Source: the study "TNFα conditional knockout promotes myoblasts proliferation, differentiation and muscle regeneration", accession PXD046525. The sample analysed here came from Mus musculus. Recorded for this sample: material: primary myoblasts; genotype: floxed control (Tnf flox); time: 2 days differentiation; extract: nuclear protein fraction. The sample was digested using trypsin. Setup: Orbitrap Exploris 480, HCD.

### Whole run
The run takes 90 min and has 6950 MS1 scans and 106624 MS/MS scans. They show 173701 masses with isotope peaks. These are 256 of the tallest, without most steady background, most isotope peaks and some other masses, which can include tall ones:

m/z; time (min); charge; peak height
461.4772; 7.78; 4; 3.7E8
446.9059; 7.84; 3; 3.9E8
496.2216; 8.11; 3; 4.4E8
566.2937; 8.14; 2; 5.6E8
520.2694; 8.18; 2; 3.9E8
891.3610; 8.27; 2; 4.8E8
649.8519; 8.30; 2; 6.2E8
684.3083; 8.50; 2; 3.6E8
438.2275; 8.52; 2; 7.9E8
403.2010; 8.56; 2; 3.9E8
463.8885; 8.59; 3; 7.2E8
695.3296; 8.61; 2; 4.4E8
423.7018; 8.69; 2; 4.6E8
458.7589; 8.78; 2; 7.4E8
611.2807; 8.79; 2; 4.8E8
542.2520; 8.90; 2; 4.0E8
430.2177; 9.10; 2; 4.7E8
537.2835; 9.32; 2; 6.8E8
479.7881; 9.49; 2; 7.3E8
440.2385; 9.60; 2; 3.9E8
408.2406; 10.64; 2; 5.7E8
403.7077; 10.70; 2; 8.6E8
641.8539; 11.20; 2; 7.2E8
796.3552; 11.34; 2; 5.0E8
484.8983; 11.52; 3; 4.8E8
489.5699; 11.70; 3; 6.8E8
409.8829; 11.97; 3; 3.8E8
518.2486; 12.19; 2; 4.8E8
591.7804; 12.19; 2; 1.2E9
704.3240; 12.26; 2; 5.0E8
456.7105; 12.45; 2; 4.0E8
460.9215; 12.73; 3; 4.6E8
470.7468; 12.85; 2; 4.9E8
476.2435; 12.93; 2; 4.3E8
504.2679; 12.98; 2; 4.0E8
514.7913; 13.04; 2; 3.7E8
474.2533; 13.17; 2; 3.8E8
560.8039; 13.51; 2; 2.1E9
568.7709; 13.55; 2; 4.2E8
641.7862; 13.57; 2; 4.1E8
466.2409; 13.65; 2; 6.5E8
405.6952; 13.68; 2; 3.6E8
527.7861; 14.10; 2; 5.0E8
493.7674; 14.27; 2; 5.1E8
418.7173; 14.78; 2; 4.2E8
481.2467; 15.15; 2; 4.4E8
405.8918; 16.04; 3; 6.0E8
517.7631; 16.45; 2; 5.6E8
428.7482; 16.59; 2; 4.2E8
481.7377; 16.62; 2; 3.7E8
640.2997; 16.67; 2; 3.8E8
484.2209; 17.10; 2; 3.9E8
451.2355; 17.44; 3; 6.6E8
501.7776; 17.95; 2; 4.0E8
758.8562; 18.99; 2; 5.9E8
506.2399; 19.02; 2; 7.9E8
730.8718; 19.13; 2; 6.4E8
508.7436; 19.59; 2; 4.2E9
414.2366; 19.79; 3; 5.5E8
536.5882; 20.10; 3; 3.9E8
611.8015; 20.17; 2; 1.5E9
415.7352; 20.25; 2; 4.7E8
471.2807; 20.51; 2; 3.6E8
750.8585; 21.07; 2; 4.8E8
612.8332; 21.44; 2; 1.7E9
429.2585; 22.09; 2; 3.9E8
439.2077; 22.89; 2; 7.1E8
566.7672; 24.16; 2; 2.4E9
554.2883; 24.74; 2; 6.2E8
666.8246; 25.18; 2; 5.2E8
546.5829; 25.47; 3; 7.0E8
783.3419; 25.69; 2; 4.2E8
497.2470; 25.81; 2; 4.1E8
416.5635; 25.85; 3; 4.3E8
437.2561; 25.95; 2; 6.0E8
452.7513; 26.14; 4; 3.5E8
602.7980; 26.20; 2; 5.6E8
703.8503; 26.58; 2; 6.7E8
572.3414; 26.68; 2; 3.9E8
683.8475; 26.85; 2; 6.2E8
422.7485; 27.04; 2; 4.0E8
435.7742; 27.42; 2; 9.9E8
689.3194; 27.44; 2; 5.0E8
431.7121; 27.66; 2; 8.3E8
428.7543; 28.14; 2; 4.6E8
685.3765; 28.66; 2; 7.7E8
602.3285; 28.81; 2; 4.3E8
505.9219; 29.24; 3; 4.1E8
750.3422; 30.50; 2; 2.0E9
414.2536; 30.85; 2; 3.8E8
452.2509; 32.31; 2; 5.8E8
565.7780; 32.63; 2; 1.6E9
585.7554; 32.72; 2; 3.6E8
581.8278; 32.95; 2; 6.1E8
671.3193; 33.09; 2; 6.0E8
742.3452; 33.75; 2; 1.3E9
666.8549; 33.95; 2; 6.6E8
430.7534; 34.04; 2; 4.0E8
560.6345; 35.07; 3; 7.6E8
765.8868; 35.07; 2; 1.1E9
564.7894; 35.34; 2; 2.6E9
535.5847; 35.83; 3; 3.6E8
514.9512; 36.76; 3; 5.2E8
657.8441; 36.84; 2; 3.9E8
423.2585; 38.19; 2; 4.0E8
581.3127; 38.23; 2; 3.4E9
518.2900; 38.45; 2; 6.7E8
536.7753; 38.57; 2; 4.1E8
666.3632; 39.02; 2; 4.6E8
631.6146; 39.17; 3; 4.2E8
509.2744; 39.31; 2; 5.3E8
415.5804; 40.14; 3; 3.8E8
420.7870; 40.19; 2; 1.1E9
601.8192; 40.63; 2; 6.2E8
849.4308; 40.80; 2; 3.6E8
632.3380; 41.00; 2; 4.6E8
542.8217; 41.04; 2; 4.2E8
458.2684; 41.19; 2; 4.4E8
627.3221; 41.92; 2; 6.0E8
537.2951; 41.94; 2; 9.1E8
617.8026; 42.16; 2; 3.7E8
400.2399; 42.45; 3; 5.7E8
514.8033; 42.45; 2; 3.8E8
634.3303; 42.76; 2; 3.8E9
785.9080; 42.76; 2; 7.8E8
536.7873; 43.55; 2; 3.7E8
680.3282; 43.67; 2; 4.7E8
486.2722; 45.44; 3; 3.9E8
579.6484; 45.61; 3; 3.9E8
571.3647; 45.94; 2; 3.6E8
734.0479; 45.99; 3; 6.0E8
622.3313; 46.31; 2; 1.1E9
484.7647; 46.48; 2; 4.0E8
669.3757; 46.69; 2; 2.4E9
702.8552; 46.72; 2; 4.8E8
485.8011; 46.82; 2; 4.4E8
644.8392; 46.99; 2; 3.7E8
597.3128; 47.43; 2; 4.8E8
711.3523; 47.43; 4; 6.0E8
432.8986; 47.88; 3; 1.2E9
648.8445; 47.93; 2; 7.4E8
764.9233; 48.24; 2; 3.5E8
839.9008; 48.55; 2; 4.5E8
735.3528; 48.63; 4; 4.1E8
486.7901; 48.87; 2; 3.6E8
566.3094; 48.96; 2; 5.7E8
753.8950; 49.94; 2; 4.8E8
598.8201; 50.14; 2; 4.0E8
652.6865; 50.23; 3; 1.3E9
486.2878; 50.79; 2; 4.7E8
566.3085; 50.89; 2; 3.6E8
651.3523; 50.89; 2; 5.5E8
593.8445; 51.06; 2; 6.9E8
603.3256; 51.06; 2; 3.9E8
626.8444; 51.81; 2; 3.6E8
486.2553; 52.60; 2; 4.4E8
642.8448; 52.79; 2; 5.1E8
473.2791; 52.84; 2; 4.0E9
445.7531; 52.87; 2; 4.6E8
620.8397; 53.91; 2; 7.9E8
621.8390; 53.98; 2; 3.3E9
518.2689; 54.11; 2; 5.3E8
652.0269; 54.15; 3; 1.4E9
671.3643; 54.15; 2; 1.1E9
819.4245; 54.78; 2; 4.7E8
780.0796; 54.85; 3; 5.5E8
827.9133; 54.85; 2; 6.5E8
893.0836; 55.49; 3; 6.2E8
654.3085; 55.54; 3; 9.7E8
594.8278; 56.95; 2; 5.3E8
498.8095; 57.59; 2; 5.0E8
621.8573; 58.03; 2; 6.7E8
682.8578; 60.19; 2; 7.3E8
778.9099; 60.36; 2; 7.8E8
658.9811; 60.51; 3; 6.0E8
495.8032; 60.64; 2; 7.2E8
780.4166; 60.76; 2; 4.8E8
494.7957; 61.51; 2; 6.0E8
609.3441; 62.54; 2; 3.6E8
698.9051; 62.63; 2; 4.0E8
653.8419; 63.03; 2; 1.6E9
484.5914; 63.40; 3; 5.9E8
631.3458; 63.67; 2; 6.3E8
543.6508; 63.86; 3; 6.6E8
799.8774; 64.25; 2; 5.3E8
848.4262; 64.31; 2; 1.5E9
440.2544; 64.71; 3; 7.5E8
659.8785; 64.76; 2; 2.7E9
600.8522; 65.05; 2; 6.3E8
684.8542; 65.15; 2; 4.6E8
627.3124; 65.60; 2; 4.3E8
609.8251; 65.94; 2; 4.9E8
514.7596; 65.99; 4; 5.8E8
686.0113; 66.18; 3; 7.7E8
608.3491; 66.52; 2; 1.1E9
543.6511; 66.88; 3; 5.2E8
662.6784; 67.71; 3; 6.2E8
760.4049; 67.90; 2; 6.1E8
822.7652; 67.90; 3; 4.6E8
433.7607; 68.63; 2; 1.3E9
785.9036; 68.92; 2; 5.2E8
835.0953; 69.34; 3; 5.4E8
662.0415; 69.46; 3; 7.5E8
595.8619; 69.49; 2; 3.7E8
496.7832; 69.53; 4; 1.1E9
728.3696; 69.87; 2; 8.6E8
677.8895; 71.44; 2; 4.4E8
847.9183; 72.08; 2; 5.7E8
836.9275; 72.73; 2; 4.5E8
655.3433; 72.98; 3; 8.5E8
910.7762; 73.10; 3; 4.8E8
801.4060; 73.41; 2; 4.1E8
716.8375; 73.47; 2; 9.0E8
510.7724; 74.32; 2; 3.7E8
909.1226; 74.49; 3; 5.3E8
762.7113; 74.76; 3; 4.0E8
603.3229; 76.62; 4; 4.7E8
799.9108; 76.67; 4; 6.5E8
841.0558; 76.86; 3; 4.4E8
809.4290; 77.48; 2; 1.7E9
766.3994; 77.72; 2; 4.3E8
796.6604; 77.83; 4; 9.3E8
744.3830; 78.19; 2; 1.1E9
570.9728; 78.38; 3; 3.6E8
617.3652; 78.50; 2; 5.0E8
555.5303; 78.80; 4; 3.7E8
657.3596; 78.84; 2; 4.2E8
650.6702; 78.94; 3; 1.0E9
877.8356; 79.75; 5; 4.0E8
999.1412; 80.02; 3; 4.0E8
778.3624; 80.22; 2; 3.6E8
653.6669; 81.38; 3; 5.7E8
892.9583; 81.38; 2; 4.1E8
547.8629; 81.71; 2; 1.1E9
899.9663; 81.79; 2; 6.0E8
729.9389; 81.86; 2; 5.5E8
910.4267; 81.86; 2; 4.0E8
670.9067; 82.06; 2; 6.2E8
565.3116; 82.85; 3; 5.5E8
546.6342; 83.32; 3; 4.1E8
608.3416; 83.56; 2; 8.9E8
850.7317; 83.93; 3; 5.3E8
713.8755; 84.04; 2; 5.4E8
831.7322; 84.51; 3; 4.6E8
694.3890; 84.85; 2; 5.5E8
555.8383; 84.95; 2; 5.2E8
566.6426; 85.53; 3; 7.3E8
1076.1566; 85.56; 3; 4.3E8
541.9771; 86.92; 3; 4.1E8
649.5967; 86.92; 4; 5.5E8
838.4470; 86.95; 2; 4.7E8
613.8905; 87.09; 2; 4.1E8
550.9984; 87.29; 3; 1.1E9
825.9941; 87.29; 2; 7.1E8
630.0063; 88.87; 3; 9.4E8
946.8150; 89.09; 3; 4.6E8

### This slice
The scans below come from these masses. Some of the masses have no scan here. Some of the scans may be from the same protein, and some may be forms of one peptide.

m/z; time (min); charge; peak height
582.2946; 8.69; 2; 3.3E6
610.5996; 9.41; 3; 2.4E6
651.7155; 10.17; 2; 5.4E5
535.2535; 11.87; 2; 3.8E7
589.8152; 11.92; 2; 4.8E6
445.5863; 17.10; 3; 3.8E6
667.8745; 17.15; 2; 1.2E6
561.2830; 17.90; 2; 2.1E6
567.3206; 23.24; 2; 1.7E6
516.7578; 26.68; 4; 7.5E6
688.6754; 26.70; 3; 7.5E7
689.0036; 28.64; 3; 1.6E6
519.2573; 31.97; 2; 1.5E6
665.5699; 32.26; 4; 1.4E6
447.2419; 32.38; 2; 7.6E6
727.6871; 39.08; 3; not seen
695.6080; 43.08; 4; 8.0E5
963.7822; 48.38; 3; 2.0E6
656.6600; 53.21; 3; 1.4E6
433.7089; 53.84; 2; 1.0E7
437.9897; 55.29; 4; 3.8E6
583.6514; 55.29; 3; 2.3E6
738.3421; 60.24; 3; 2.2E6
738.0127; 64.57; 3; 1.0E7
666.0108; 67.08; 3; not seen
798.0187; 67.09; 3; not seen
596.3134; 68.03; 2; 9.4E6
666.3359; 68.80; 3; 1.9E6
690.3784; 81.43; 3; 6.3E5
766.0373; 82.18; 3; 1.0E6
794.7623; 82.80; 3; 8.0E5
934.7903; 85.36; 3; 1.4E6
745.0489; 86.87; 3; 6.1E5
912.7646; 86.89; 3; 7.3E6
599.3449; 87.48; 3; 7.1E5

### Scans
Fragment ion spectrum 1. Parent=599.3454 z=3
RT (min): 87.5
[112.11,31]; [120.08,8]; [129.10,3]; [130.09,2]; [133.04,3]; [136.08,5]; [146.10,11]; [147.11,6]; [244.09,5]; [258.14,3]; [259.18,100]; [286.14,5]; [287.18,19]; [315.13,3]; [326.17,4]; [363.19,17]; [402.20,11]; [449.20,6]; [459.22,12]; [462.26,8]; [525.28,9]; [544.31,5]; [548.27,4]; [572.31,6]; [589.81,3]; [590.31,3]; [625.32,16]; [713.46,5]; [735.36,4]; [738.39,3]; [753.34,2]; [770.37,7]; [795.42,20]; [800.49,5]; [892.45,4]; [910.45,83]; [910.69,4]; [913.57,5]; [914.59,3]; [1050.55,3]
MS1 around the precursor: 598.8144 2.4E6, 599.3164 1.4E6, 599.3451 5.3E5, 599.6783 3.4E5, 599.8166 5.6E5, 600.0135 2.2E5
Match: none found

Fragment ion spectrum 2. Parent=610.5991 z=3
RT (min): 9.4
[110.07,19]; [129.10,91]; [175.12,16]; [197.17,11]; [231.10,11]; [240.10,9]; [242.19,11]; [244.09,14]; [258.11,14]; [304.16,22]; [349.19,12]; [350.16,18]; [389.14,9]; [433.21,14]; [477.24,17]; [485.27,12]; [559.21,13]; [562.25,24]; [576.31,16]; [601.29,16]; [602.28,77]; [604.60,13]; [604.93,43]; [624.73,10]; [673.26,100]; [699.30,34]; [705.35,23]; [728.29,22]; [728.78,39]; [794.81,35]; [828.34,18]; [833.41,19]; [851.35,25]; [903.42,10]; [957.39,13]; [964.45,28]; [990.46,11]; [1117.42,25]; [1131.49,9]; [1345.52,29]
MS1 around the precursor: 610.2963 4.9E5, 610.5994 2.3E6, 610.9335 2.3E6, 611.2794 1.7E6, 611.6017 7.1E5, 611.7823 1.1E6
Match: KLDQPMC(cam)EEHEEER (99%)
Fragment matches: y1 = 175.12, y2 = 304.16, y3 = 433.21, y4 = 562.25, y5 = 699.30, y5 2+ = 350.16, y6 = 828.34, y7 = 957.39, y8 = 1117.42, y8 2+ = 559.21, y9 2+ = 624.73, y10 = 1345.52, y10 2+ = 673.26, y12 2+ = 794.81, y13 2+ = 851.35, b2 = 242.19, b4 = 485.27, b9 = 1131.49, y11-H2O 2+ = 728.29, y11-NH3 2+ = 728.78, p-H2O 3+ = 604.60, p-NH3 3+ = 604.93, int. DQ = 244.09, imm. H = 110.07
Probably co-isolated: QEMQEVQSSR [z=2] - b2 = 258.11, y3 = 349.19, y4 = 477.24, y5 = 576.31, y6 = 705.35, y7 = 833.41, y8 = 964.45

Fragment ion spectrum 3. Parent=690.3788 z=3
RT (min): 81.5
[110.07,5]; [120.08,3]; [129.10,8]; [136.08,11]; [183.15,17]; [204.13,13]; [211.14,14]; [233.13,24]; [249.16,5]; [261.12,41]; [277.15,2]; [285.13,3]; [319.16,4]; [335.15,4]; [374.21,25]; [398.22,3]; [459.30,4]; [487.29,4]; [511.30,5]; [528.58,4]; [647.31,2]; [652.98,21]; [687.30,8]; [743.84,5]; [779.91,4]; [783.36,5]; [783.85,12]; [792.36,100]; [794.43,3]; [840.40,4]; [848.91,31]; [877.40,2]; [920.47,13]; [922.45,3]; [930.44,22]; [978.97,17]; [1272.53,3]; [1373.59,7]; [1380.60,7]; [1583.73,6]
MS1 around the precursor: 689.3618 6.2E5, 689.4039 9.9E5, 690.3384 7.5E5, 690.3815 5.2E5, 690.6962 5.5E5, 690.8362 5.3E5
Match: HFLIPWVQKPIIFDC(cam)R (75%)
Fragment matches: y2 = 335.15, y7 = 920.47, y12 2+ = 779.91, b2 = 285.13, b3 = 398.22, b4 = 511.30, b6 = 794.43, imm. H = 110.07, imm. F = 120.08

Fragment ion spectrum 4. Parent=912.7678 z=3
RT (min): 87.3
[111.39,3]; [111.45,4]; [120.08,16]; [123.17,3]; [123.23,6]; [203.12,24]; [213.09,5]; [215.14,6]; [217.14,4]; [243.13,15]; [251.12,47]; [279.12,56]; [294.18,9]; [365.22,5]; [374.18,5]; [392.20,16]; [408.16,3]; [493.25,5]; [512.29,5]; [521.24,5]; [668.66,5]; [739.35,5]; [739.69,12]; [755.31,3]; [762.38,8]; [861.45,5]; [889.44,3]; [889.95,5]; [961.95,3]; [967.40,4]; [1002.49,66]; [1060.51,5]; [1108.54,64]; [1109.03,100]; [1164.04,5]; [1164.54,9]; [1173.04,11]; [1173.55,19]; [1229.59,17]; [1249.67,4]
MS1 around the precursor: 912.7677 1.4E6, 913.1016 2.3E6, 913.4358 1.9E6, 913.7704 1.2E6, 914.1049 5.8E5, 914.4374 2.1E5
Match: FMLEPDPEC(cam)RPDIFQVSYFAFK (99%)
Fragment matches: y2 = 294.18, y3 = 365.22, y4 = 512.29, y6 = 762.38, y7 = 861.45, y10 = 1249.67, y14 2+ = 889.44, y16 2+ = 1002.49, y18 2+ = 1108.54, y19 2+ = 1173.04, y20 2+ = 1229.59, b2 = 279.12, b3 = 392.20, b4 = 521.24, y19-H2O 2+ = 1164.04, y19-NH3 2+ = 1164.54, a2 = 251.12, a4 = 493.25, int. PD = 213.09, int. LE-CO = 215.14, int. LE = 243.13, int. MLE = 374.18, imm. F = 120.08, y14 2+ 13C = 889.95, y18 2+ 13C = 1109.03, y19 2+ 13C = 1173.55

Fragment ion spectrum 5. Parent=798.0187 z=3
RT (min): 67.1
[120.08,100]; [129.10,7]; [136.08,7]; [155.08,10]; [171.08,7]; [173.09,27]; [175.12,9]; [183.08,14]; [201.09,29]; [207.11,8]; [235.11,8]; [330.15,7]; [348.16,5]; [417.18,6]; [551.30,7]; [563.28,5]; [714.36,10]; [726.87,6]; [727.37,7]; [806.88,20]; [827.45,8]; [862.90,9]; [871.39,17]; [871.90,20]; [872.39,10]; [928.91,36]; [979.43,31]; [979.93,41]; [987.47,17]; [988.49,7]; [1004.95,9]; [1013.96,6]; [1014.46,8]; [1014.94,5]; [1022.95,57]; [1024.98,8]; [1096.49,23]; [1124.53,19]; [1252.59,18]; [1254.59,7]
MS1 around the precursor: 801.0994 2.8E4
Match: EAFSTDEC(cam)SIQHC(cam)LYQFTR (99%)
Fragment matches: y1 = 175.12, y4 = 551.30, y5 = 714.36, y6 = 827.45, y7 = 987.47, y8 = 1124.53, y9 = 1252.59, y11 2+ = 726.87, y12 2+ = 806.88, y13 2+ = 871.39, y14 2+ = 928.91, y15 2+ = 979.43, y16 2+ = 1022.95, y17 2+ = 1096.49, b2 = 201.09, b3 = 348.16, y16-H2O 2+ = 1013.96, b2-H2O = 183.08, b3-H2O = 330.15, b4-H2O = 417.18, a2 = 173.09, int. FS-CO = 207.11, int. FS = 235.11, imm. F = 120.08, imm. Y = 136.08, y11 2+ 13C = 727.37, y13 2+ 13C = 871.90, y15 2+ 13C = 979.93, y16-H2O 2+ 13C = 1014.46

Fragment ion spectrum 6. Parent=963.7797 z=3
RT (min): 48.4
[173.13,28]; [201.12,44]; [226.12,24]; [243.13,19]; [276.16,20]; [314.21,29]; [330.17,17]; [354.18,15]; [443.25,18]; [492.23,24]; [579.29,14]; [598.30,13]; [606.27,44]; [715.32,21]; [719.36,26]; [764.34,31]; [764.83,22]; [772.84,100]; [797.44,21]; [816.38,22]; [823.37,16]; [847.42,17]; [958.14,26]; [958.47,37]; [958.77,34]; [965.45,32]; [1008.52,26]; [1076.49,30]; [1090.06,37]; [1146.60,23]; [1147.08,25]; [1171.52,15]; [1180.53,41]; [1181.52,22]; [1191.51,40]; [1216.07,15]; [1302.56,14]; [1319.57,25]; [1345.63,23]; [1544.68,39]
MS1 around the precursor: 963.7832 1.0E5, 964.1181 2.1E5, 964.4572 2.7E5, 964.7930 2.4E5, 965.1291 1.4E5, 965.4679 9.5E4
Match: SLLESPGLTSGSDTPQQDNDQLNSEEK (99%)
Fragment matches: y2 = 276.16, y4 = 492.23, y5 = 606.27, y6 = 719.36, y7 = 847.42, y9 = 1076.49, y10 = 1191.51, y11 = 1319.57, y13 = 1544.68, y13 2+ = 772.84, y14 2+ = 823.37, y22 2+ = 1180.53, b2 = 201.12, b3 = 314.21, b4 = 443.25, b8 = 797.44, b14 = 1345.63, y11-NH3 = 1302.56, y12-H2O 2+ = 715.32, y13-NH3 2+ = 764.34, y22-H2O 2+ = 1171.52, a2 = 173.13, int. PQ = 226.12, int. LE = 243.13, int. LES = 330.17, int. PQQ = 354.18

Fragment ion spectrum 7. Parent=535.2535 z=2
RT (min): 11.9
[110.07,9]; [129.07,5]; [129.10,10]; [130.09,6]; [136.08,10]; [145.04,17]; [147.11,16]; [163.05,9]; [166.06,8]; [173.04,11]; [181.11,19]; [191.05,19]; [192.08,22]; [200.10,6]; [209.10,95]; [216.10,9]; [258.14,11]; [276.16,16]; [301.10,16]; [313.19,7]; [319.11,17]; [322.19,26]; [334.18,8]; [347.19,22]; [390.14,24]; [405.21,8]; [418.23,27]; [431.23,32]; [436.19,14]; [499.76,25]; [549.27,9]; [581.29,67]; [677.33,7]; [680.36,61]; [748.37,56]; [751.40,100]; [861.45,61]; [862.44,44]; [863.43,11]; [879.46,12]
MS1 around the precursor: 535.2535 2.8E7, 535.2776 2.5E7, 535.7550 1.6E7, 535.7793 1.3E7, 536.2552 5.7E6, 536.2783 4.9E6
Match: CSQAVYAAEK (99%)
Fragment matches: y1 = 147.11, y2 = 276.16, y3 = 347.19, y4 = 418.23, y5 = 581.29, y6 = 680.36, y7 = 751.40, y8 = 879.46, b2 = 191.05, b3 = 319.11, b4 = 390.14, y1-H2O = 129.10, y1-NH3 = 130.09, y2-H2O = 258.14, y8-H2O = 861.45, y8-H2O 2+ = 431.23, b2-H2O = 173.04, b3-H2O = 301.10, a2 = 163.05, int. QA = 200.10, int. SQ = 216.10, int. AVY = 334.18, int. AVYA = 405.21, imm. Y = 136.08

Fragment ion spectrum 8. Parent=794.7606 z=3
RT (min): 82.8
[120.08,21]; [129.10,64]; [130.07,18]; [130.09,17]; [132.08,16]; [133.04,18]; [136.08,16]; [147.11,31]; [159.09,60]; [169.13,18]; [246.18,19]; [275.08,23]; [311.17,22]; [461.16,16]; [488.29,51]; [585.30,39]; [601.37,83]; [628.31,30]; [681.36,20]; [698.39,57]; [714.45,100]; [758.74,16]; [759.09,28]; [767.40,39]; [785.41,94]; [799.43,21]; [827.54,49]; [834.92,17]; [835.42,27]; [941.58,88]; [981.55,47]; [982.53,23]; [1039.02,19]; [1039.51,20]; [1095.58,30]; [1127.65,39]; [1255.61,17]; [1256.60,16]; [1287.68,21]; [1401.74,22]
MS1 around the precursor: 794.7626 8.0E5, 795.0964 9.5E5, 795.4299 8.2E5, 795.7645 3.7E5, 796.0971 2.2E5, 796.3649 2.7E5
Match: KDQNVLSPVNC(cam)WNLLLNQVK (99%)
Fragment matches: y1 = 147.11, y2 = 246.18, y4 = 488.29, y5 = 601.37, y6 = 714.45, y7 = 827.54, y8 = 941.58, y9 = 1127.65, y10 = 1287.68, y11 = 1401.74, y13 2+ = 799.43, b5 = 585.30, b6 = 698.39, b7 = 785.41, b9 = 981.55, b10 = 1095.58, b11 = 1255.61, b11 2+ = 628.31, b14 2+ = 834.92, y1-H2O = 129.10, y1-NH3 = 130.09, b6-NH3 = 681.36, b7-H2O = 767.40, int. NC(cam) = 275.08, int. PVN = 311.17, int. NC(cam)W = 461.16, imm. C(cam) = 133.04, imm. W = 159.09, b14 2+ 13C = 835.42

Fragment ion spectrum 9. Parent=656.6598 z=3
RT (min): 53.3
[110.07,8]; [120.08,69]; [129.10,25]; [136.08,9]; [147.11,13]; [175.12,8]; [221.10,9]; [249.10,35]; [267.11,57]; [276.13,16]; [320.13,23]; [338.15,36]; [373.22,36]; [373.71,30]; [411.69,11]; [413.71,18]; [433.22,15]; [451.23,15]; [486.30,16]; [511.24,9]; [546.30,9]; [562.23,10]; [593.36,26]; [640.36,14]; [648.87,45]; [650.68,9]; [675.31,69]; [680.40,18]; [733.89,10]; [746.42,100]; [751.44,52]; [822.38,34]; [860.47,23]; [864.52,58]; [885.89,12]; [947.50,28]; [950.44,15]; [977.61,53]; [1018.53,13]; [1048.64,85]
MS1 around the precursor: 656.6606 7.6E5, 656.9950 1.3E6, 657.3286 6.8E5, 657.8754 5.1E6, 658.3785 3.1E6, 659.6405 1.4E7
Match: KC(cam)ASDIFQASNPYLPTR (99%)
Fragment matches: y1 = 175.12, y3 = 373.22, y4 = 486.30, y6 = 746.42, y6 2+ = 373.71, y7 = 860.47, y8 = 947.50, y9 = 1018.53, b5 = 562.23, b6 = 675.31, b7 = 822.38, b7 2+ = 411.69, b8 = 950.44, b9 2+ = 511.24, int. FQ = 276.13, imm. F = 120.08, imm. Y = 136.08

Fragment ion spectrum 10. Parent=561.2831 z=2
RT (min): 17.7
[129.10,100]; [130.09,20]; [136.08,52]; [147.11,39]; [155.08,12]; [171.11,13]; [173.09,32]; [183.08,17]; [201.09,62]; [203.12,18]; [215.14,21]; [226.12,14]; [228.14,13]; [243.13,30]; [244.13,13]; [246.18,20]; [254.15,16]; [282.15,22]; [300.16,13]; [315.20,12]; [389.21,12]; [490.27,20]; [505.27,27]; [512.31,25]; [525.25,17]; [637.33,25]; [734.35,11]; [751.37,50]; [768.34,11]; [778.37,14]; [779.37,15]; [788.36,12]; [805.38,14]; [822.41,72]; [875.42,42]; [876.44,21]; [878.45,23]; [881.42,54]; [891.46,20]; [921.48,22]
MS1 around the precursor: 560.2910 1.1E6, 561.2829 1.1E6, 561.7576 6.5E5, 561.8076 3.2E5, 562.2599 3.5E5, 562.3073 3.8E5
Match: EAVANFTNQK (99%)
Fragment matches: y1 = 147.11, y3 = 389.21, y4 = 490.27, y5 = 637.33, y6 = 751.37, y7 = 822.41, y8 = 921.48, b2 = 201.09, b3 = 300.16, y1-H2O = 129.10, y1-NH3 = 130.09, y6-NH3 = 734.35, y7-NH3 = 805.38, b2-H2O = 183.08, b3-H2O = 282.15, a2 = 173.09, int. AV = 171.11

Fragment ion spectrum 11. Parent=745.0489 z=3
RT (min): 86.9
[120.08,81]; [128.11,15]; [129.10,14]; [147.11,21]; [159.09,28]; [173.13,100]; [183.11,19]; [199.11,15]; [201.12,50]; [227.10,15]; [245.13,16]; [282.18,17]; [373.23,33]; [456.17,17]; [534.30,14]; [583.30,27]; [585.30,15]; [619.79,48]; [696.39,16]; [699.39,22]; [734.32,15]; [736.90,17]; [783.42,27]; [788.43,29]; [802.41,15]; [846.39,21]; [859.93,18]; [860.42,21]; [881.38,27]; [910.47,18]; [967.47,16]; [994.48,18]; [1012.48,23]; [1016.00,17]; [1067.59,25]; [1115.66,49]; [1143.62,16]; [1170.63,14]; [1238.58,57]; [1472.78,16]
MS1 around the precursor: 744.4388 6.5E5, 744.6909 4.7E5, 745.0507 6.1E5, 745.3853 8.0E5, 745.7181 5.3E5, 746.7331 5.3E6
Match: VTVNTN(deam)MTDLNDYLQHILK (85%) / VTVN(deam)TNMTDLNDYLQHILK (5%)
Fragment matches for the leading candidate: y1 = 147.11, y9 = 1143.62, y12 = 1472.78, y12 2+ = 736.90, y13 2+ = 802.41, y14 2+ = 859.93, y16 2+ = 967.47, b2 = 201.12, y1-H2O = 129.10, b2-H2O = 183.11, b3-H2O = 282.18, a2 = 173.13

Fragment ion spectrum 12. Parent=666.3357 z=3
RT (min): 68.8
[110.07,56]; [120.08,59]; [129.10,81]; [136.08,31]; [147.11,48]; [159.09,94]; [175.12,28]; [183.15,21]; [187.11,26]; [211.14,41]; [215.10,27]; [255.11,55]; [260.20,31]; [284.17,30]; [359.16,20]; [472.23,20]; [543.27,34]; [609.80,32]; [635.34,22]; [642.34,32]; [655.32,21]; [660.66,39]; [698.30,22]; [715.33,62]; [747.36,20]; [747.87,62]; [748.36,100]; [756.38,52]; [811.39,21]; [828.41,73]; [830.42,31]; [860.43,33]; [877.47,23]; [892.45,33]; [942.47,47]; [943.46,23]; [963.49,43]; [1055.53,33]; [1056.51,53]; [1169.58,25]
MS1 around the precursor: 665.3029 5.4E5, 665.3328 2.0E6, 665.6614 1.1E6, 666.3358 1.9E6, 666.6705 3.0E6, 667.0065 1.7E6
Match: KN(deam)DIENILNWNVMQHK (90%) / KNDIEN(deam)ILNWNVMQHK (5%)
Fragment matches for the leading candidate: y1 = 147.11, y2 = 284.17, y4 = 543.27, y5 = 642.34, y6 = 756.38, y8 = 1056.51, y9 = 1169.58, b3 = 359.16, b6 = 715.33, b7 = 828.41, b9 = 1055.53, y1-H2O = 129.10, b6-NH3 = 698.30, b7-NH3 = 811.39, p-NH3 3+ = 660.66, imm. H = 110.07, imm. W = 159.09

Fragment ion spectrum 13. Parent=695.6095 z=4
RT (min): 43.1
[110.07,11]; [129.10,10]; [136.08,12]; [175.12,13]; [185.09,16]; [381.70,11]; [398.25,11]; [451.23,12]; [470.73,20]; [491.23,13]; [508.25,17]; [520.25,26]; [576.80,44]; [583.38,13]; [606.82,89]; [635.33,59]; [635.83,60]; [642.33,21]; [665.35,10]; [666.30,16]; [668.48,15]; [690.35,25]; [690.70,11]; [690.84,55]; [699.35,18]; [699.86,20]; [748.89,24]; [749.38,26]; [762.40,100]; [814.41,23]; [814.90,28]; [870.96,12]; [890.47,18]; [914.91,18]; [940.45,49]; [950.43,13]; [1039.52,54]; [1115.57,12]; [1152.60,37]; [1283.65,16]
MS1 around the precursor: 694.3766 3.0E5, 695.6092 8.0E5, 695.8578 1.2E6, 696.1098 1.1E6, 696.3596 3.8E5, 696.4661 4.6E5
Match: GALRPGN(deam)GSEVLMVQGPPQQPPQQHR (90%)
Fragment matches: y1 = 175.12, y5 = 665.35, y6 = 762.40, y6 2+ = 381.70, y7 = 890.47, y9 = 1115.57, y10 2+ = 606.82, y11 2+ = 635.33, y12 2+ = 699.35, y13 2+ = 748.89, y14 2+ = 814.41, y15 2+ = 870.96, b4 = 398.25, b10 = 940.45, b10 2+ = 470.73, b11 = 1039.52, b12 = 1152.60, b12 2+ = 576.80, b13 = 1283.65, b13 2+ = 642.33, y12-NH3 2+ = 690.84, int. PPQQ = 451.23, imm. H = 110.07, y11 2+ 13C = 635.83, y12 2+ 13C = 699.86, y14 2+ 13C = 814.90

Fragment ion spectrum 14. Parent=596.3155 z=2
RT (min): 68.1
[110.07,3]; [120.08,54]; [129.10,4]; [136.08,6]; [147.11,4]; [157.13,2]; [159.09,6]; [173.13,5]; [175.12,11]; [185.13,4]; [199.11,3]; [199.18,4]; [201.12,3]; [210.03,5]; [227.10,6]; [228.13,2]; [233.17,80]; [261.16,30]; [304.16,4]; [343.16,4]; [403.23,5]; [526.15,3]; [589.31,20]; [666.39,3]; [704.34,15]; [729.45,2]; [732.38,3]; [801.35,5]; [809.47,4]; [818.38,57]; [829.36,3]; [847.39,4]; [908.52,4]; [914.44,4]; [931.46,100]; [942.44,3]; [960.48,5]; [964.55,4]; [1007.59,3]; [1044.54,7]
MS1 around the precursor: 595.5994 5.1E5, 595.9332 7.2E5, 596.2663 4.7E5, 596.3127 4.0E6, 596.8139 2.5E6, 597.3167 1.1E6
Match: FIINDWVER (99%)
Fragment matches: y1 = 175.12, y2 = 304.16, y3 = 403.23, y4 = 589.31, y5 = 704.34, y6 = 818.38, y7 = 931.46, y8 = 1044.54, b2 = 261.16, y6-NH3 = 801.35, y7-NH3 = 914.44, a2 = 233.17, int. IN = 228.13, int. IND = 343.16, imm. F = 120.08, imm. W = 159.09

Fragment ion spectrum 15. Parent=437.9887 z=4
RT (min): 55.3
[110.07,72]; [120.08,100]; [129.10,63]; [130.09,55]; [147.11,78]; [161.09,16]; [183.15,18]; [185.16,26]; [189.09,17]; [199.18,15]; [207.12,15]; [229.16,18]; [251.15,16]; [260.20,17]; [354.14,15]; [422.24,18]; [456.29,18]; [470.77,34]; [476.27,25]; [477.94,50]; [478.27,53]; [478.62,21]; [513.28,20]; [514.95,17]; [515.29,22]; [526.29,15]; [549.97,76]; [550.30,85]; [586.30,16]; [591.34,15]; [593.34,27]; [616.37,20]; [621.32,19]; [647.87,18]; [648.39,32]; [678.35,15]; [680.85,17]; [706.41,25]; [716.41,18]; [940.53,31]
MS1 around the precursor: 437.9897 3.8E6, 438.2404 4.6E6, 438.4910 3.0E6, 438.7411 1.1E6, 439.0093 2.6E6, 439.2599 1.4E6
Match: TSEHLLQPHIDAFLK (99%)
Fragment matches: y1 = 147.11, y2 = 260.20, y5 = 593.34, y6 = 706.41, y7 2+ = 422.24, y8 = 940.53, y8 2+ = 470.77, y10 2+ = 591.34, y11 2+ = 647.87, y12 2+ = 716.41, y12 3+ = 477.94, y14 3+ = 549.97, b2 = 189.09, y1-H2O = 129.10, y1-NH3 = 130.09, y9-NH3 2+ = 526.29, a2 = 161.09, int. HL = 251.15, int. SEH = 354.14, imm. H = 110.07, imm. F = 120.08, y12 3+ 13C = 478.27, y14 3+ 13C = 550.30

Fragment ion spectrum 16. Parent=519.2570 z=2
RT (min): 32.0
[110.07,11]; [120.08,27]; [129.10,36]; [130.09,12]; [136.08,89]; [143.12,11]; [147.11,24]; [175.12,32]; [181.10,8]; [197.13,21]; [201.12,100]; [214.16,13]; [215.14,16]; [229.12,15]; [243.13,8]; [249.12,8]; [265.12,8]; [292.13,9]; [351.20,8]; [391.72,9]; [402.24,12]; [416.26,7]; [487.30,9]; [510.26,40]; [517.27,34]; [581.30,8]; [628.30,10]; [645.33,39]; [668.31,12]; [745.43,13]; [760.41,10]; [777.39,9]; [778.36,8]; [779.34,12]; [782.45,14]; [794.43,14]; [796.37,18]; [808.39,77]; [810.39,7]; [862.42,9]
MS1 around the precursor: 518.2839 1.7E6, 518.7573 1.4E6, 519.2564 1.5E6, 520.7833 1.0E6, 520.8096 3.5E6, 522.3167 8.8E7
Match: QIQDAMGFK (90%)
Fragment matches: y1 = 147.11, y3 = 351.20, y6 = 668.31, y7 = 796.37, y1-H2O = 129.10, y1-NH3 = 130.09, y7-H2O = 778.36, y7-NH3 = 779.34, a2 = 214.16, p-H2O 2+ = 510.26, imm. F = 120.08
Probably co-isolated: DIYQDLNR [z=2] - y1 = 175.12, b2 = 229.12, y3 = 402.24, y4 = 517.27, y5 = 645.33, y6 = 808.39

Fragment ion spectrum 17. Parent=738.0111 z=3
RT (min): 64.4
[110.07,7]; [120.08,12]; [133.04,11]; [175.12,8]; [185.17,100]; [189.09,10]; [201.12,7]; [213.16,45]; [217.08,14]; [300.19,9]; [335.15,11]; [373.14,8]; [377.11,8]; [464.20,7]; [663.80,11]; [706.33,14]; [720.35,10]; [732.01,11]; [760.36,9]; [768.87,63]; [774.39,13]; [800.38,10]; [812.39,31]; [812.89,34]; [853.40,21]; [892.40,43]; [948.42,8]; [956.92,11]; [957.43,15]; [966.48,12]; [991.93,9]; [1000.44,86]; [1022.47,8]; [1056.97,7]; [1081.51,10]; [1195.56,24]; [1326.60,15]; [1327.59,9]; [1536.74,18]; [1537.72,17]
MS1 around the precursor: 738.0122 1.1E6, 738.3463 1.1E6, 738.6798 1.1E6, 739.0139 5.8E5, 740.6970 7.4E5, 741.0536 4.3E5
Match: VLSEC(cam)SPLMNDIFNKEC(cam)R (99%)
Fragment matches: y1 = 175.12, y2 = 335.15, y3 = 464.20, y5 = 706.33, y6 = 853.40, y7 = 966.48, y8 = 1081.51, y9 = 1195.56, y10 = 1326.60, y10 2+ = 663.80, y11 2+ = 720.35, y12 = 1536.74, y12 2+ = 768.87, y13 2+ = 812.39, y14 2+ = 892.40, y15 2+ = 956.92, y16 2+ = 1000.44, y17 2+ = 1056.97, b2 = 213.16, b3 = 300.19, y12-NH3 2+ = 760.36, y15-NH3 2+ = 948.42, y16-NH3 2+ = 991.93, a2 = 185.17, p-H2O 3+ = 732.01, int. SE-CO = 189.09, int. LS = 201.12, int. SE = 217.08, int. SEC(cam) = 377.11, imm. F = 120.08, imm. C(cam) = 133.04, y13 2+ 13C = 812.89, y15 2+ 13C = 957.43

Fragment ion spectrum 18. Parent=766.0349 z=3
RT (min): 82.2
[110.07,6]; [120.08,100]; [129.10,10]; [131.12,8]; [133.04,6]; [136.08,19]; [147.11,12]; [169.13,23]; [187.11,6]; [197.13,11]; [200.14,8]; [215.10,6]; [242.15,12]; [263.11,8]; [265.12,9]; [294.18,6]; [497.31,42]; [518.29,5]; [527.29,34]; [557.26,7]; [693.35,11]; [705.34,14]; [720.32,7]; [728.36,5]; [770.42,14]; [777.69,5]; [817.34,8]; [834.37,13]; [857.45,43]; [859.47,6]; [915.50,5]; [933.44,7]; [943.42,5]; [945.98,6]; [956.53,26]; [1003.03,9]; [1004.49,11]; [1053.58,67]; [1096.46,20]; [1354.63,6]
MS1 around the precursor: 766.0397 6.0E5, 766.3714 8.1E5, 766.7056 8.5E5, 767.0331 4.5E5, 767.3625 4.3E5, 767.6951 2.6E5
Match: LQAEDYNFDFPVSC(cam)LPGPVK (99%)
Fragment matches: y1 = 147.11, y5 = 497.31, y7 = 770.42, y8 = 857.45, y9 = 956.53, y10 = 1053.58, y10 2+ = 527.29, b2 = 242.15, b5 = 557.26, b6 = 720.32, b7 = 834.37, b9 = 1096.46, y1-H2O = 129.10, y10-H2O 2+ = 518.29, b7-NH3 = 817.34, int. PV-CO = 169.13, int. VS = 187.11, int. PV = 197.13, int. FD = 263.11, imm. F = 120.08, imm. C(cam) = 133.04, imm. Y = 136.08

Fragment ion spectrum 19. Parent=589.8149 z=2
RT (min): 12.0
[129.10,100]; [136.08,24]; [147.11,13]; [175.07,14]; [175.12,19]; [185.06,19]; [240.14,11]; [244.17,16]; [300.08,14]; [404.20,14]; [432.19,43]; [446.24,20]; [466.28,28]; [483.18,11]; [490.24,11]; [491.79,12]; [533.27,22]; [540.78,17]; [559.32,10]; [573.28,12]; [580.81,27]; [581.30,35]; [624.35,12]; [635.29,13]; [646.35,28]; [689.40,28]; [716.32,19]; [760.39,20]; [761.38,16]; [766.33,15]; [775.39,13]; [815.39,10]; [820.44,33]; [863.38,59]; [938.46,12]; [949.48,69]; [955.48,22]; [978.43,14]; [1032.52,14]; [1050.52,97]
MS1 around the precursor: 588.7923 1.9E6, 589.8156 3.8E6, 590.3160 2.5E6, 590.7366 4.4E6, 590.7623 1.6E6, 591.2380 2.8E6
Match: KTEMTQAITR (99%)
Fragment matches: y1 = 175.12, y6 = 689.40, y7 = 820.44, y8 = 949.48, y9 = 1050.52, y9-H2O = 1032.52, p-H2O 2+ = 580.81, p-NH3 2+ = 581.30, int. MTQA = 432.19
Probably co-isolated: GGDGMNSIGGGQK [z=2] - y1 = 147.11, y5 = 446.24, y6 = 559.32, y7 = 646.35, y8 = 760.39

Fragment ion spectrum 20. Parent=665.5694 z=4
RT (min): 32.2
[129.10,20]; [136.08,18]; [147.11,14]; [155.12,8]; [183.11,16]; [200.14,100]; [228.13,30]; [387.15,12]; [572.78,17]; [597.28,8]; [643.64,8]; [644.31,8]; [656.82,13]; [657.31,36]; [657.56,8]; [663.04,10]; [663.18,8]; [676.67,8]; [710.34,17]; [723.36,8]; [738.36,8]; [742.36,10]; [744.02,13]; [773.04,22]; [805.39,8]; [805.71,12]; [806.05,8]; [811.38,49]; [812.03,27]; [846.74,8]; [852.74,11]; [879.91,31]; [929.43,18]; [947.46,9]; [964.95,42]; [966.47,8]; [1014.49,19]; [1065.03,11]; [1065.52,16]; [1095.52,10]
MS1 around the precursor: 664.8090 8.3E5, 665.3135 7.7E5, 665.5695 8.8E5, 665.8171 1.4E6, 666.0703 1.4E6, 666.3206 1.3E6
Match: NLDSTTVAVHGEEIYC(cam)KSC(cam)YGKK (99%)
Fragment matches: y1 = 147.11, y6 = 742.36, y9 2+ = 597.28, y13 2+ = 811.38, y14 2+ = 879.91, y15 2+ = 929.43, y16 2+ = 964.95, y16 3+ = 643.64, y17 2+ = 1014.49, y17 3+ = 676.67, y18 2+ = 1065.03, y18 3+ = 710.34, y19 3+ = 744.02, y20 3+ = 773.04, b2 = 228.13, y1-H2O = 129.10, a2 = 200.14, imm. Y = 136.08

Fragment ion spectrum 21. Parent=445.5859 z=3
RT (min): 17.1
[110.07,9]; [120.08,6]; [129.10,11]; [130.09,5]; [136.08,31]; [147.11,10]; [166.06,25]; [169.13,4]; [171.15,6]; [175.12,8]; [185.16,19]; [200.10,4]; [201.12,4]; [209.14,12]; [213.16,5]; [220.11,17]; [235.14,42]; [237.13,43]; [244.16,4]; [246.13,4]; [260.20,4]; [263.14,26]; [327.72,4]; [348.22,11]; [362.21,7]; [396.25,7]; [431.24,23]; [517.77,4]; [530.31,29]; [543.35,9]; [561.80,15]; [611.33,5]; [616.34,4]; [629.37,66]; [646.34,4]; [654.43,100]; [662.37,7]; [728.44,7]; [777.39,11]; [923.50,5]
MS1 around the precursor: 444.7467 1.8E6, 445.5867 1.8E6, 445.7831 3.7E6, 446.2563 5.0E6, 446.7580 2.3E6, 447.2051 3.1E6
Match: IVAQDQHPVSLK (90%)
Fragment matches: y1 = 147.11, y2 = 260.20, y5 = 543.35, y8 = 923.50, y10 2+ = 561.80, y11 2+ = 611.33, b2 = 213.16, y1-H2O = 129.10, y1-NH3 = 130.09, y9-NH3 2+ = 517.77, a2 = 185.16, imm. H = 110.07
Probably co-isolated: YVVVGAQR [z=2] - y1 = 175.12, b2 = 263.14, b3 = 362.21, y4 = 431.24, y5 = 530.31, y6 = 629.37, y7 = 728.44

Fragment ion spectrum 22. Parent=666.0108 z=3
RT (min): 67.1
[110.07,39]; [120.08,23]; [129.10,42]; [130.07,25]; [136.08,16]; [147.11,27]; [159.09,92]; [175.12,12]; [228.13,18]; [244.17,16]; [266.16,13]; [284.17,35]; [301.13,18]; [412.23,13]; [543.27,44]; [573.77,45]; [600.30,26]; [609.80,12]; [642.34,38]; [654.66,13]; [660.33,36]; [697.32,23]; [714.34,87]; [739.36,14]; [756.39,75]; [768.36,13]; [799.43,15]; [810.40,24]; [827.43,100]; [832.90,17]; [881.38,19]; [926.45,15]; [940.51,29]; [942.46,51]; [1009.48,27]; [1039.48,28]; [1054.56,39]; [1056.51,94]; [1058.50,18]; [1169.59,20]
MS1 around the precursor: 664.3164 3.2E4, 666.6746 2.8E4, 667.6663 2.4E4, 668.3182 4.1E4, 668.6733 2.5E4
Relative to scan 12, this peptide measures about 0.97 Da lighter. The peaks in common include that scan's y1, y2, y4, y5, y6, y8 and y9. Moved by the same mass: that scan's b6 to 714.34, b7 to 827.43, b9 to 1054.56.
Match: KNDIENILNWNVMQHK (99%)
Fragment matches: y1 = 147.11, y2 = 284.17, y3 = 412.23, y4 = 543.27, y5 = 642.34, y6 = 756.39, y7 = 942.46, y8 = 1056.51, y9 = 1169.59, b5 = 600.30, b6 = 714.34, b7 = 827.43, b8 = 940.51, b9 = 1054.56, y1-H2O = 129.10, y2-H2O = 266.16, y6-NH3 = 739.36, y8-NH3 = 1039.48, b6-NH3 = 697.32, b7-NH3 = 810.40, a7 = 799.43, p-NH3 3+ = 660.33, int. NI = 228.13, int. NW = 301.13, imm. H = 110.07, imm. W = 159.09

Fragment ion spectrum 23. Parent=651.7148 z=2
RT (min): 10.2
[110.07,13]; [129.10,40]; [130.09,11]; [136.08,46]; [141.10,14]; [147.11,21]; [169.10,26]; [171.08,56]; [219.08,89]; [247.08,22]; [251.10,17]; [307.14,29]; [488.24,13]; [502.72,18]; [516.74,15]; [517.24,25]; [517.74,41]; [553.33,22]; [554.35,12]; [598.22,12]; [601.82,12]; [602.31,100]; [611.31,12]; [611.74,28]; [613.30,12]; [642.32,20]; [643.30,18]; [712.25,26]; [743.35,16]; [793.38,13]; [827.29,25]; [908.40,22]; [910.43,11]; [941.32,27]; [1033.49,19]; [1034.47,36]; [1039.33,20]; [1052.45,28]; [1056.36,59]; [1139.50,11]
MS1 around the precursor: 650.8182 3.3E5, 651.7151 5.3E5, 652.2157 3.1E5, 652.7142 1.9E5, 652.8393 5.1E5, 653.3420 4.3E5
Match: DMDNDNC(cam)MC(cam)K (99%)
Fragment matches: y1 = 147.11, y2 = 307.14, y4 = 598.22, y5 = 712.25, y6 = 827.29, y7 = 941.32, y8 = 1056.36, b2 = 247.08, y1-H2O = 129.10, y1-NH3 = 130.09, y8-NH3 = 1039.33, a2 = 219.08

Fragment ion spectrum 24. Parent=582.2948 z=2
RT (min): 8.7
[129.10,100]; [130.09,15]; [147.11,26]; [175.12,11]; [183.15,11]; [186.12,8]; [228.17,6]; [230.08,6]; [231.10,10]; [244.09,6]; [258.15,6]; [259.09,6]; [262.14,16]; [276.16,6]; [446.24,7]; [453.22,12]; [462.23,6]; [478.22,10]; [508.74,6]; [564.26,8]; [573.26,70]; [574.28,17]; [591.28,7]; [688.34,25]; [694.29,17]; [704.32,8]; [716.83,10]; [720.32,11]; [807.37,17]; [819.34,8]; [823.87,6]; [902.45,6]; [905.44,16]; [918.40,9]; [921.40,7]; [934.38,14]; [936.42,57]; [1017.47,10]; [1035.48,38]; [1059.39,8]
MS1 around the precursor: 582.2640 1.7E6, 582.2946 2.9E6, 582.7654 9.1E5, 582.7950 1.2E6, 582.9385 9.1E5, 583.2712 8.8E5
Match: KVEDTISEDK (99%)
Fragment matches: y1 = 147.11, y2 = 262.14, y4 = 478.22, y7 = 807.37, y8 = 936.42, y9 = 1035.48, b2 = 228.17, b8 = 902.45, b9 = 1017.47, y1-H2O = 129.10, y1-NH3 = 130.09, y5-NH3 = 574.28, y8-H2O = 918.40

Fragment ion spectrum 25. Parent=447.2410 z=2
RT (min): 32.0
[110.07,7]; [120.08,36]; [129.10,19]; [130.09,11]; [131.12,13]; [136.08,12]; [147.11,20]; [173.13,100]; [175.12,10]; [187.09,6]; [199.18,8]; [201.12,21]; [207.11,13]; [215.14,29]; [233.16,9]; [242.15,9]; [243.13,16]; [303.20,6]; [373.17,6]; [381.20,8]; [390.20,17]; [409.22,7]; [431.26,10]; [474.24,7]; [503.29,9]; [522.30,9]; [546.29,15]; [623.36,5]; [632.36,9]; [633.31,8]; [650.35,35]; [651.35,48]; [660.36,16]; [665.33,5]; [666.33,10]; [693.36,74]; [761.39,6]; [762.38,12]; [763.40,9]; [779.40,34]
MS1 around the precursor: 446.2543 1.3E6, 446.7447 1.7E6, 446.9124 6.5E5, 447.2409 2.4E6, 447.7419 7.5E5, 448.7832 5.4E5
Match: SLFDQGVK (99%)
Fragment matches: y1 = 147.11, y3 = 303.20, y4 = 431.26, y5 = 546.29, y6 = 693.36, b2 = 201.12, y1-H2O = 129.10, y1-NH3 = 130.09, a2 = 173.13, imm. F = 120.08
Probably co-isolated: IEFINEK [z=2] - b2 = 243.13, y3 = 390.20, b4 = 503.29, y5 = 650.35, y6 = 779.40

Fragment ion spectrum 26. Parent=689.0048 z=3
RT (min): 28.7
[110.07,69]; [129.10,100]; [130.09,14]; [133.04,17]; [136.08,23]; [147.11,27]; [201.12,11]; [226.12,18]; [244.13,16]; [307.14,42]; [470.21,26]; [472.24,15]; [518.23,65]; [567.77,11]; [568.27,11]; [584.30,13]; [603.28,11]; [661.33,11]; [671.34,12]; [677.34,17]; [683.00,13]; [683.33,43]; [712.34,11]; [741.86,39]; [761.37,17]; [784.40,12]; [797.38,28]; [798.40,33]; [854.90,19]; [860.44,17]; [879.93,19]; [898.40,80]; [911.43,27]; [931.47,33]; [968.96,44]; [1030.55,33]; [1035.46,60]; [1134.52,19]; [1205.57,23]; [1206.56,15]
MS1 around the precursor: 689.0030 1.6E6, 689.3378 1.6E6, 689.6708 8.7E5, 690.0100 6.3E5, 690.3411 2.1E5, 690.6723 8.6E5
Match: KN(deam)LDSTTVAVHGEEIYC(cam)K (99%)
Fragment matches: y1 = 147.11, y2 = 307.14, y3 = 470.21, y5 = 712.34, y7 = 898.40, y8 = 1035.46, y8 2+ = 518.23, y9 = 1134.52, y9 2+ = 567.77, y10 = 1205.57, y10 2+ = 603.28, y14 2+ = 797.38, y15 2+ = 854.90, y16 2+ = 911.43, y17 2+ = 968.96, b2 = 244.13, b4 = 472.24, b7 = 761.37, b8 = 860.44, b9 = 931.47, b10 = 1030.55, b11 2+ = 584.30, b13 2+ = 677.34, b14 2+ = 741.86, b15 2+ = 798.40, b16 2+ = 879.93, y1-H2O = 129.10, y1-NH3 = 130.09, b2-H2O = 226.12, p-H2O 3+ = 683.00, p-NH3 3+ = 683.33, int. TV = 201.12, imm. H = 110.07, imm. C(cam) = 133.04, imm. Y = 136.08, y9 2+ 13C = 568.27

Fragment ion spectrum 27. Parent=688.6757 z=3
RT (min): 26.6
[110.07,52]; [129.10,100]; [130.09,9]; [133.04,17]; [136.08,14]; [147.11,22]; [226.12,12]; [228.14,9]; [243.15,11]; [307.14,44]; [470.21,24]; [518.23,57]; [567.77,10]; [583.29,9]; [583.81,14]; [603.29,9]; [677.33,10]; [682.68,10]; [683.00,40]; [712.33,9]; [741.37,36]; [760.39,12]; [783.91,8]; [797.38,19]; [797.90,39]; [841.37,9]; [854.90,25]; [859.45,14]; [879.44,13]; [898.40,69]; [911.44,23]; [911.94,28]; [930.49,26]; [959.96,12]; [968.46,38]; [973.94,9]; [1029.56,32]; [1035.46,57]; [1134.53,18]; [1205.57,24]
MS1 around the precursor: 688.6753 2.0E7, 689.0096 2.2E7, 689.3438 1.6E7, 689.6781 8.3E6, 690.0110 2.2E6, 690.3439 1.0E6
Compared with scan 26, the neutral mass is about 0.99 Da lighter. The peaks in common include scan 26's y8 2+, y9, y9 2+, y10, y10 2+, y14 2+, y15 2+ and y16 2+. Shifted by that mass: that scan's b2 to 243.15, b7 to 760.39, b8 to 859.45, b9 to 930.49, b10 to 1029.56.
Match: KNLDSTTVAVHGEEIYC(cam)K (99%)
Fragment matches: y1 = 147.11, y2 = 307.14, y3 = 470.21, y4 = 583.29, y5 = 712.33, y6 = 841.37, y7 = 898.40, y8 = 1035.46, y8 2+ = 518.23, y9 = 1134.53, y9 2+ = 567.77, y10 = 1205.57, y10 2+ = 603.29, y14 2+ = 797.38, y15 2+ = 854.90, y16 2+ = 911.44, y17 2+ = 968.46, b2 = 243.15, b7 = 760.39, b8 = 859.45, b9 = 930.49, b10 = 1029.56, b11 2+ = 583.81, b14 2+ = 741.37, b16 2+ = 879.44, y1-H2O = 129.10, y1-NH3 = 130.09, y17-NH3 2+ = 959.96, b2-NH3 = 226.12, p-H2O 3+ = 682.68, p-NH3 3+ = 683.00, int. NL = 228.14, imm. H = 110.07, imm. C(cam) = 133.04, imm. Y = 136.08, y16 2+ 13C = 911.94

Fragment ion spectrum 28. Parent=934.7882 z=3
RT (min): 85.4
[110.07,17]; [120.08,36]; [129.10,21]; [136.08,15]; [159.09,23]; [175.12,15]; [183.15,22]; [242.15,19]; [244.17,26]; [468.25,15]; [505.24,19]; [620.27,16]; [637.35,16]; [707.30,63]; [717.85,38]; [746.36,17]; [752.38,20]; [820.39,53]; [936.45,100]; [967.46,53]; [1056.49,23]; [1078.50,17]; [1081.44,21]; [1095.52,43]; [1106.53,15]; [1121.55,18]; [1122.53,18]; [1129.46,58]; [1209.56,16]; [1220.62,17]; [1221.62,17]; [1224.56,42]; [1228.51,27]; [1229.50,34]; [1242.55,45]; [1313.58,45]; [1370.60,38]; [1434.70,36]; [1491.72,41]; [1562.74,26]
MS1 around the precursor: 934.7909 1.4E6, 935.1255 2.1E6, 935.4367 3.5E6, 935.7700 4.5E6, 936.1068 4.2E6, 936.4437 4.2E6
Match: KLQTGFTESEVLQIFC(cam)DTC(cam)EAVAR (60%)
Fragment matches: y1 = 175.12, y9 = 1081.44, y10 = 1228.51, b10 = 1121.55, b11 = 1220.62, imm. F = 120.08, b11 13C = 1221.62, y10 13C = 1229.50

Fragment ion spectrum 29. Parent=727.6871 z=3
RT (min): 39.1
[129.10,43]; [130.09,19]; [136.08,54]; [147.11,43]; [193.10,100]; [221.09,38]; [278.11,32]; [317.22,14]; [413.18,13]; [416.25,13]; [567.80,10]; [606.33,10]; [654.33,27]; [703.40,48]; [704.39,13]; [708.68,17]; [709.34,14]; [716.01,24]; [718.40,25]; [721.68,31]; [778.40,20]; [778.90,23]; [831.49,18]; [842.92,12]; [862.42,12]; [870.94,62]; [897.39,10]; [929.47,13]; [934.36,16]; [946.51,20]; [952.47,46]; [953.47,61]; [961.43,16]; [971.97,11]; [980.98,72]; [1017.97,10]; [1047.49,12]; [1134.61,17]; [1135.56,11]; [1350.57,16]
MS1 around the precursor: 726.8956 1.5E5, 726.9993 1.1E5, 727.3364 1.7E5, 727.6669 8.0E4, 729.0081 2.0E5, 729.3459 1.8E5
Match: unassigned

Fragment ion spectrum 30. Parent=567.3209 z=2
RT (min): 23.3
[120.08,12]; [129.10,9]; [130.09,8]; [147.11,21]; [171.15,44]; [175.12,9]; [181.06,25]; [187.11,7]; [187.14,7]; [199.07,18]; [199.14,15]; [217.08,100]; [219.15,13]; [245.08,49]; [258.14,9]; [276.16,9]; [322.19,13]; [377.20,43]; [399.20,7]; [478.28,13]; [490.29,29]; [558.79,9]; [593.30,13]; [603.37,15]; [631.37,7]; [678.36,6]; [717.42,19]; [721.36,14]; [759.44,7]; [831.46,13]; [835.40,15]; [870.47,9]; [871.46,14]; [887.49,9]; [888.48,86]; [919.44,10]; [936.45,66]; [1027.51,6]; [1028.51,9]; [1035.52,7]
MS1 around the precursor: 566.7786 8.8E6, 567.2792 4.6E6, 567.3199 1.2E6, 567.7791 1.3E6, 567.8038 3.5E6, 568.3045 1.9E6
Match: VFQQVVQASK (90%)
Fragment matches: y1 = 147.11, y6 = 631.37, y7 = 759.44, y8 = 887.49, y1-H2O = 129.10, y1-NH3 = 130.09, y5-NH3 2+ = 258.14, y8-NH3 = 870.47, a2 = 219.15, imm. F = 120.08
Probably co-isolated: VVTNQDGVFR [z=2] - y1 = 175.12, b2 = 199.14, y2 = 322.19, y5 = 593.30, y6 = 721.36, y7 = 835.40, y8 = 936.45, y9 = 1035.52

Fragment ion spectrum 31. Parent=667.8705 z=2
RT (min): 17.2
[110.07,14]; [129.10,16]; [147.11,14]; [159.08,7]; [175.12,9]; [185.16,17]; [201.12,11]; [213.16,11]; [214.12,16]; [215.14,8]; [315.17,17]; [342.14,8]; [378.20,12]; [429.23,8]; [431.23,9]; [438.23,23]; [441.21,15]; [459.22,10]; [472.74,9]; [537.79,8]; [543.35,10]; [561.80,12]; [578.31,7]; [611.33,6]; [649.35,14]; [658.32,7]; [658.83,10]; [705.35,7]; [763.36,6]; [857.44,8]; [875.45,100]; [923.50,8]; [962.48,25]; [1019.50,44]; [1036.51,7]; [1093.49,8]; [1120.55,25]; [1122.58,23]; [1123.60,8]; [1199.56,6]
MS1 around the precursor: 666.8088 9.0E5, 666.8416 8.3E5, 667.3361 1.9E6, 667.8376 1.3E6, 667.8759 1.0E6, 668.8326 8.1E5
Same neutral mass as scan 21, at another charge and at about the same time. The peaks in common include that scan's b2, y1, y5, y8, y10 2+ and y11 2+.
Match: IVAQDQHPVSLK (90%)
Fragment matches: y1 = 147.11, y5 = 543.35, y8 = 923.50, y10 2+ = 561.80, y11 2+ = 611.33, b2 = 213.16, y1-H2O = 129.10, a2 = 185.16, imm. H = 110.07
Probably co-isolated: GGVTGSPEASISGSK [z=2] - b3 = 214.12, b4 = 315.17, y4 = 378.20, b6 = 459.22, y6 = 578.31, y7 = 649.35, y9 = 875.45, y10 = 962.48, y11 = 1019.50, y12 = 1120.55

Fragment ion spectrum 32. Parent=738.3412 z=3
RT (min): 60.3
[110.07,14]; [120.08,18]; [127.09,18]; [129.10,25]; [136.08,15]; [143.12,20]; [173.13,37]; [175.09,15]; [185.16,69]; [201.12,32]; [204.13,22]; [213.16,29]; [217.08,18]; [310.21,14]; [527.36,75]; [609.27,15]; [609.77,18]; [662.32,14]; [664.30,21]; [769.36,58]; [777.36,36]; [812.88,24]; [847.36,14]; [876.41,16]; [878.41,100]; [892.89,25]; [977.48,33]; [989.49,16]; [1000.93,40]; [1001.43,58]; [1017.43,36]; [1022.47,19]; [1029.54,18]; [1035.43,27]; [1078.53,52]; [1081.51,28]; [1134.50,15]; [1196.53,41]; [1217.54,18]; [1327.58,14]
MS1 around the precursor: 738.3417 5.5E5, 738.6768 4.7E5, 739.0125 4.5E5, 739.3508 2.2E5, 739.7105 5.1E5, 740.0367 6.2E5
Relative to scan 17, the neutral mass is about 0.99 Da heavier. The peaks in common include that scan's b2 and y8. Shifted by that mass, divided by the ion's charge: that scan's y9 to 1196.53, y10 to 1327.58, y10 2+ to 664.30, y12 2+ to 769.36, y13 2+ to 812.88.
Match: VLSEC(cam)SPLMN(deam)DIFNKEC(cam)R (85%)
Fragment matches: y8 = 1081.51, y9 = 1196.53, y10 = 1327.58, y10 2+ = 664.30, y12 2+ = 769.36, y13 2+ = 812.88, y14 2+ = 892.89, y16 2+ = 1000.93, b2 = 213.16, a2 = 185.16, imm. F = 120.08, y16 2+ 13C = 1001.43

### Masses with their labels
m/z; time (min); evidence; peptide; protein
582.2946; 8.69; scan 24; KVEDTISEDK; Nxf3
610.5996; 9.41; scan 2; KLDQPMC(cam)EEHEEER; Trim55
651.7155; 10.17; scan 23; DMDNDNC(cam)MC(cam)K; Angpt4
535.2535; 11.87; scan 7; CSQAVYAAEK; Csrp1
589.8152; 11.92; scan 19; KTEMTQAITR; Trim55
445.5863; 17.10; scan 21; IVAQDQHPVSLK; Angpt4
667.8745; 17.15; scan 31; IVAQDQHPVSLK; Angpt4
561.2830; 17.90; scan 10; EAVANFTNQK; Bmp2k
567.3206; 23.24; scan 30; VFQQVVQASK; Serpine1
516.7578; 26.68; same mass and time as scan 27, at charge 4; KNLDSTTVAVHGEEIYC(cam)K; Csrp1
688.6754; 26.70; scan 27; KNLDSTTVAVHGEEIYC(cam)K; Csrp1
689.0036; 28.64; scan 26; KN(deam)LDSTTVAVHGEEIYC(cam)K; Csrp1
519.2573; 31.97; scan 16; QIQDAMGFK; Serpine1
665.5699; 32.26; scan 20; NLDSTTVAVHGEEIYC(cam)KSC(cam)YGKK; Csrp1
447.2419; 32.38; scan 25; SLFDQGVK; Gabpa
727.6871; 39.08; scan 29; unassigned; -
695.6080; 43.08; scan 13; GALRPGN(deam)GSEVLMVQGPPQQPPQQHR; Bmp2k
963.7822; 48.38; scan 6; SLLESPGLTSGSDTPQQDNDQLNSEEK; Prrx1
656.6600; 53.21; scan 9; KC(cam)ASDIFQASNPYLPTR; Trim55
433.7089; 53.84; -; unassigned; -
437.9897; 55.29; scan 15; TSEHLLQPHIDAFLK; Mmrn2
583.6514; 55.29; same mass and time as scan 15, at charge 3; TSEHLLQPHIDAFLK; Mmrn2
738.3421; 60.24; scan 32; VLSEC(cam)SPLMN(deam)DIFNKEC(cam)R; Copb1
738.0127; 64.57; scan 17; VLSEC(cam)SPLMNDIFNKEC(cam)R; Copb1
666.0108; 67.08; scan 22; KNDIENILNWNVMQHK; Aco1
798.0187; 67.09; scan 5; EAFSTDEC(cam)SIQHC(cam)LYQFTR; Usp16
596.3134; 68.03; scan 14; FIINDWVER; Serpine1
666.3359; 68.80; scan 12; KN(deam)DIENILNWNVMQHK (site uncertain); Aco1
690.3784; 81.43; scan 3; HFLIPWVQKPIIFDC(cam)R (uncertain); Phb1, if the peptide is right
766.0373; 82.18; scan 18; LQAEDYNFDFPVSC(cam)LPGPVK; Smpd4
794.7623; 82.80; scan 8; KDQNVLSPVNC(cam)WNLLLNQVK; Srgap2
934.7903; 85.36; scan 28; KLQTGFTESEVLQIFC(cam)DTC(cam)EAVAR (uncertain); Bmp2k, if the peptide is right
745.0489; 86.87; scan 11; VTVNTN(deam)MTDLNDYLQHILK (site uncertain); Copb1
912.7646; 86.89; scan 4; FMLEPDPEC(cam)RPDIFQVSYFAFK; Bmp2k
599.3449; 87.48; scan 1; unassigned; -

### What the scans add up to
- Scans 2, 9 and 19: 3 peptides of Tripartite motif-containing 55 (Trim55, G3X8Y1). These scans cover residues 49-65, 118-131 and 226-235 of its 545 residues.
- Scans 4, 10 and 13: 3 peptides of BMP-2-inducible protein kinase (Bmp2k, Q91Z96). These scans cover residues 293-314, 407-432 and 591-600 of its 1138 residues. Scan 28 may belong here too.
- Scans 7, 20, 26 and 27: 3 peptides of Cysteine and glycine-rich protein 1 (Csrp1, P97315). These scans cover residues 42-65 and 122-131 of its 193 residues.
- Scans 11, 17 and 32: 2 peptides of Coatomer subunit beta (Copb1, Q9JIF7). These scans cover residues 619-636 and 853-871 of its 953 residues.
- Scans 14, 16 and 30: 3 peptides of Plasminogen activator inhibitor 1 (Serpine1, P22777). These scans cover residues 42-51, 80-88 and 157-165 of its 402 residues.
- Scans 21, 23 and 31: 2 peptides of Angiopoietin-4 (Angpt4, Q9WVH6). These scans cover residues 277-288 and 440-449 of its 509 residues.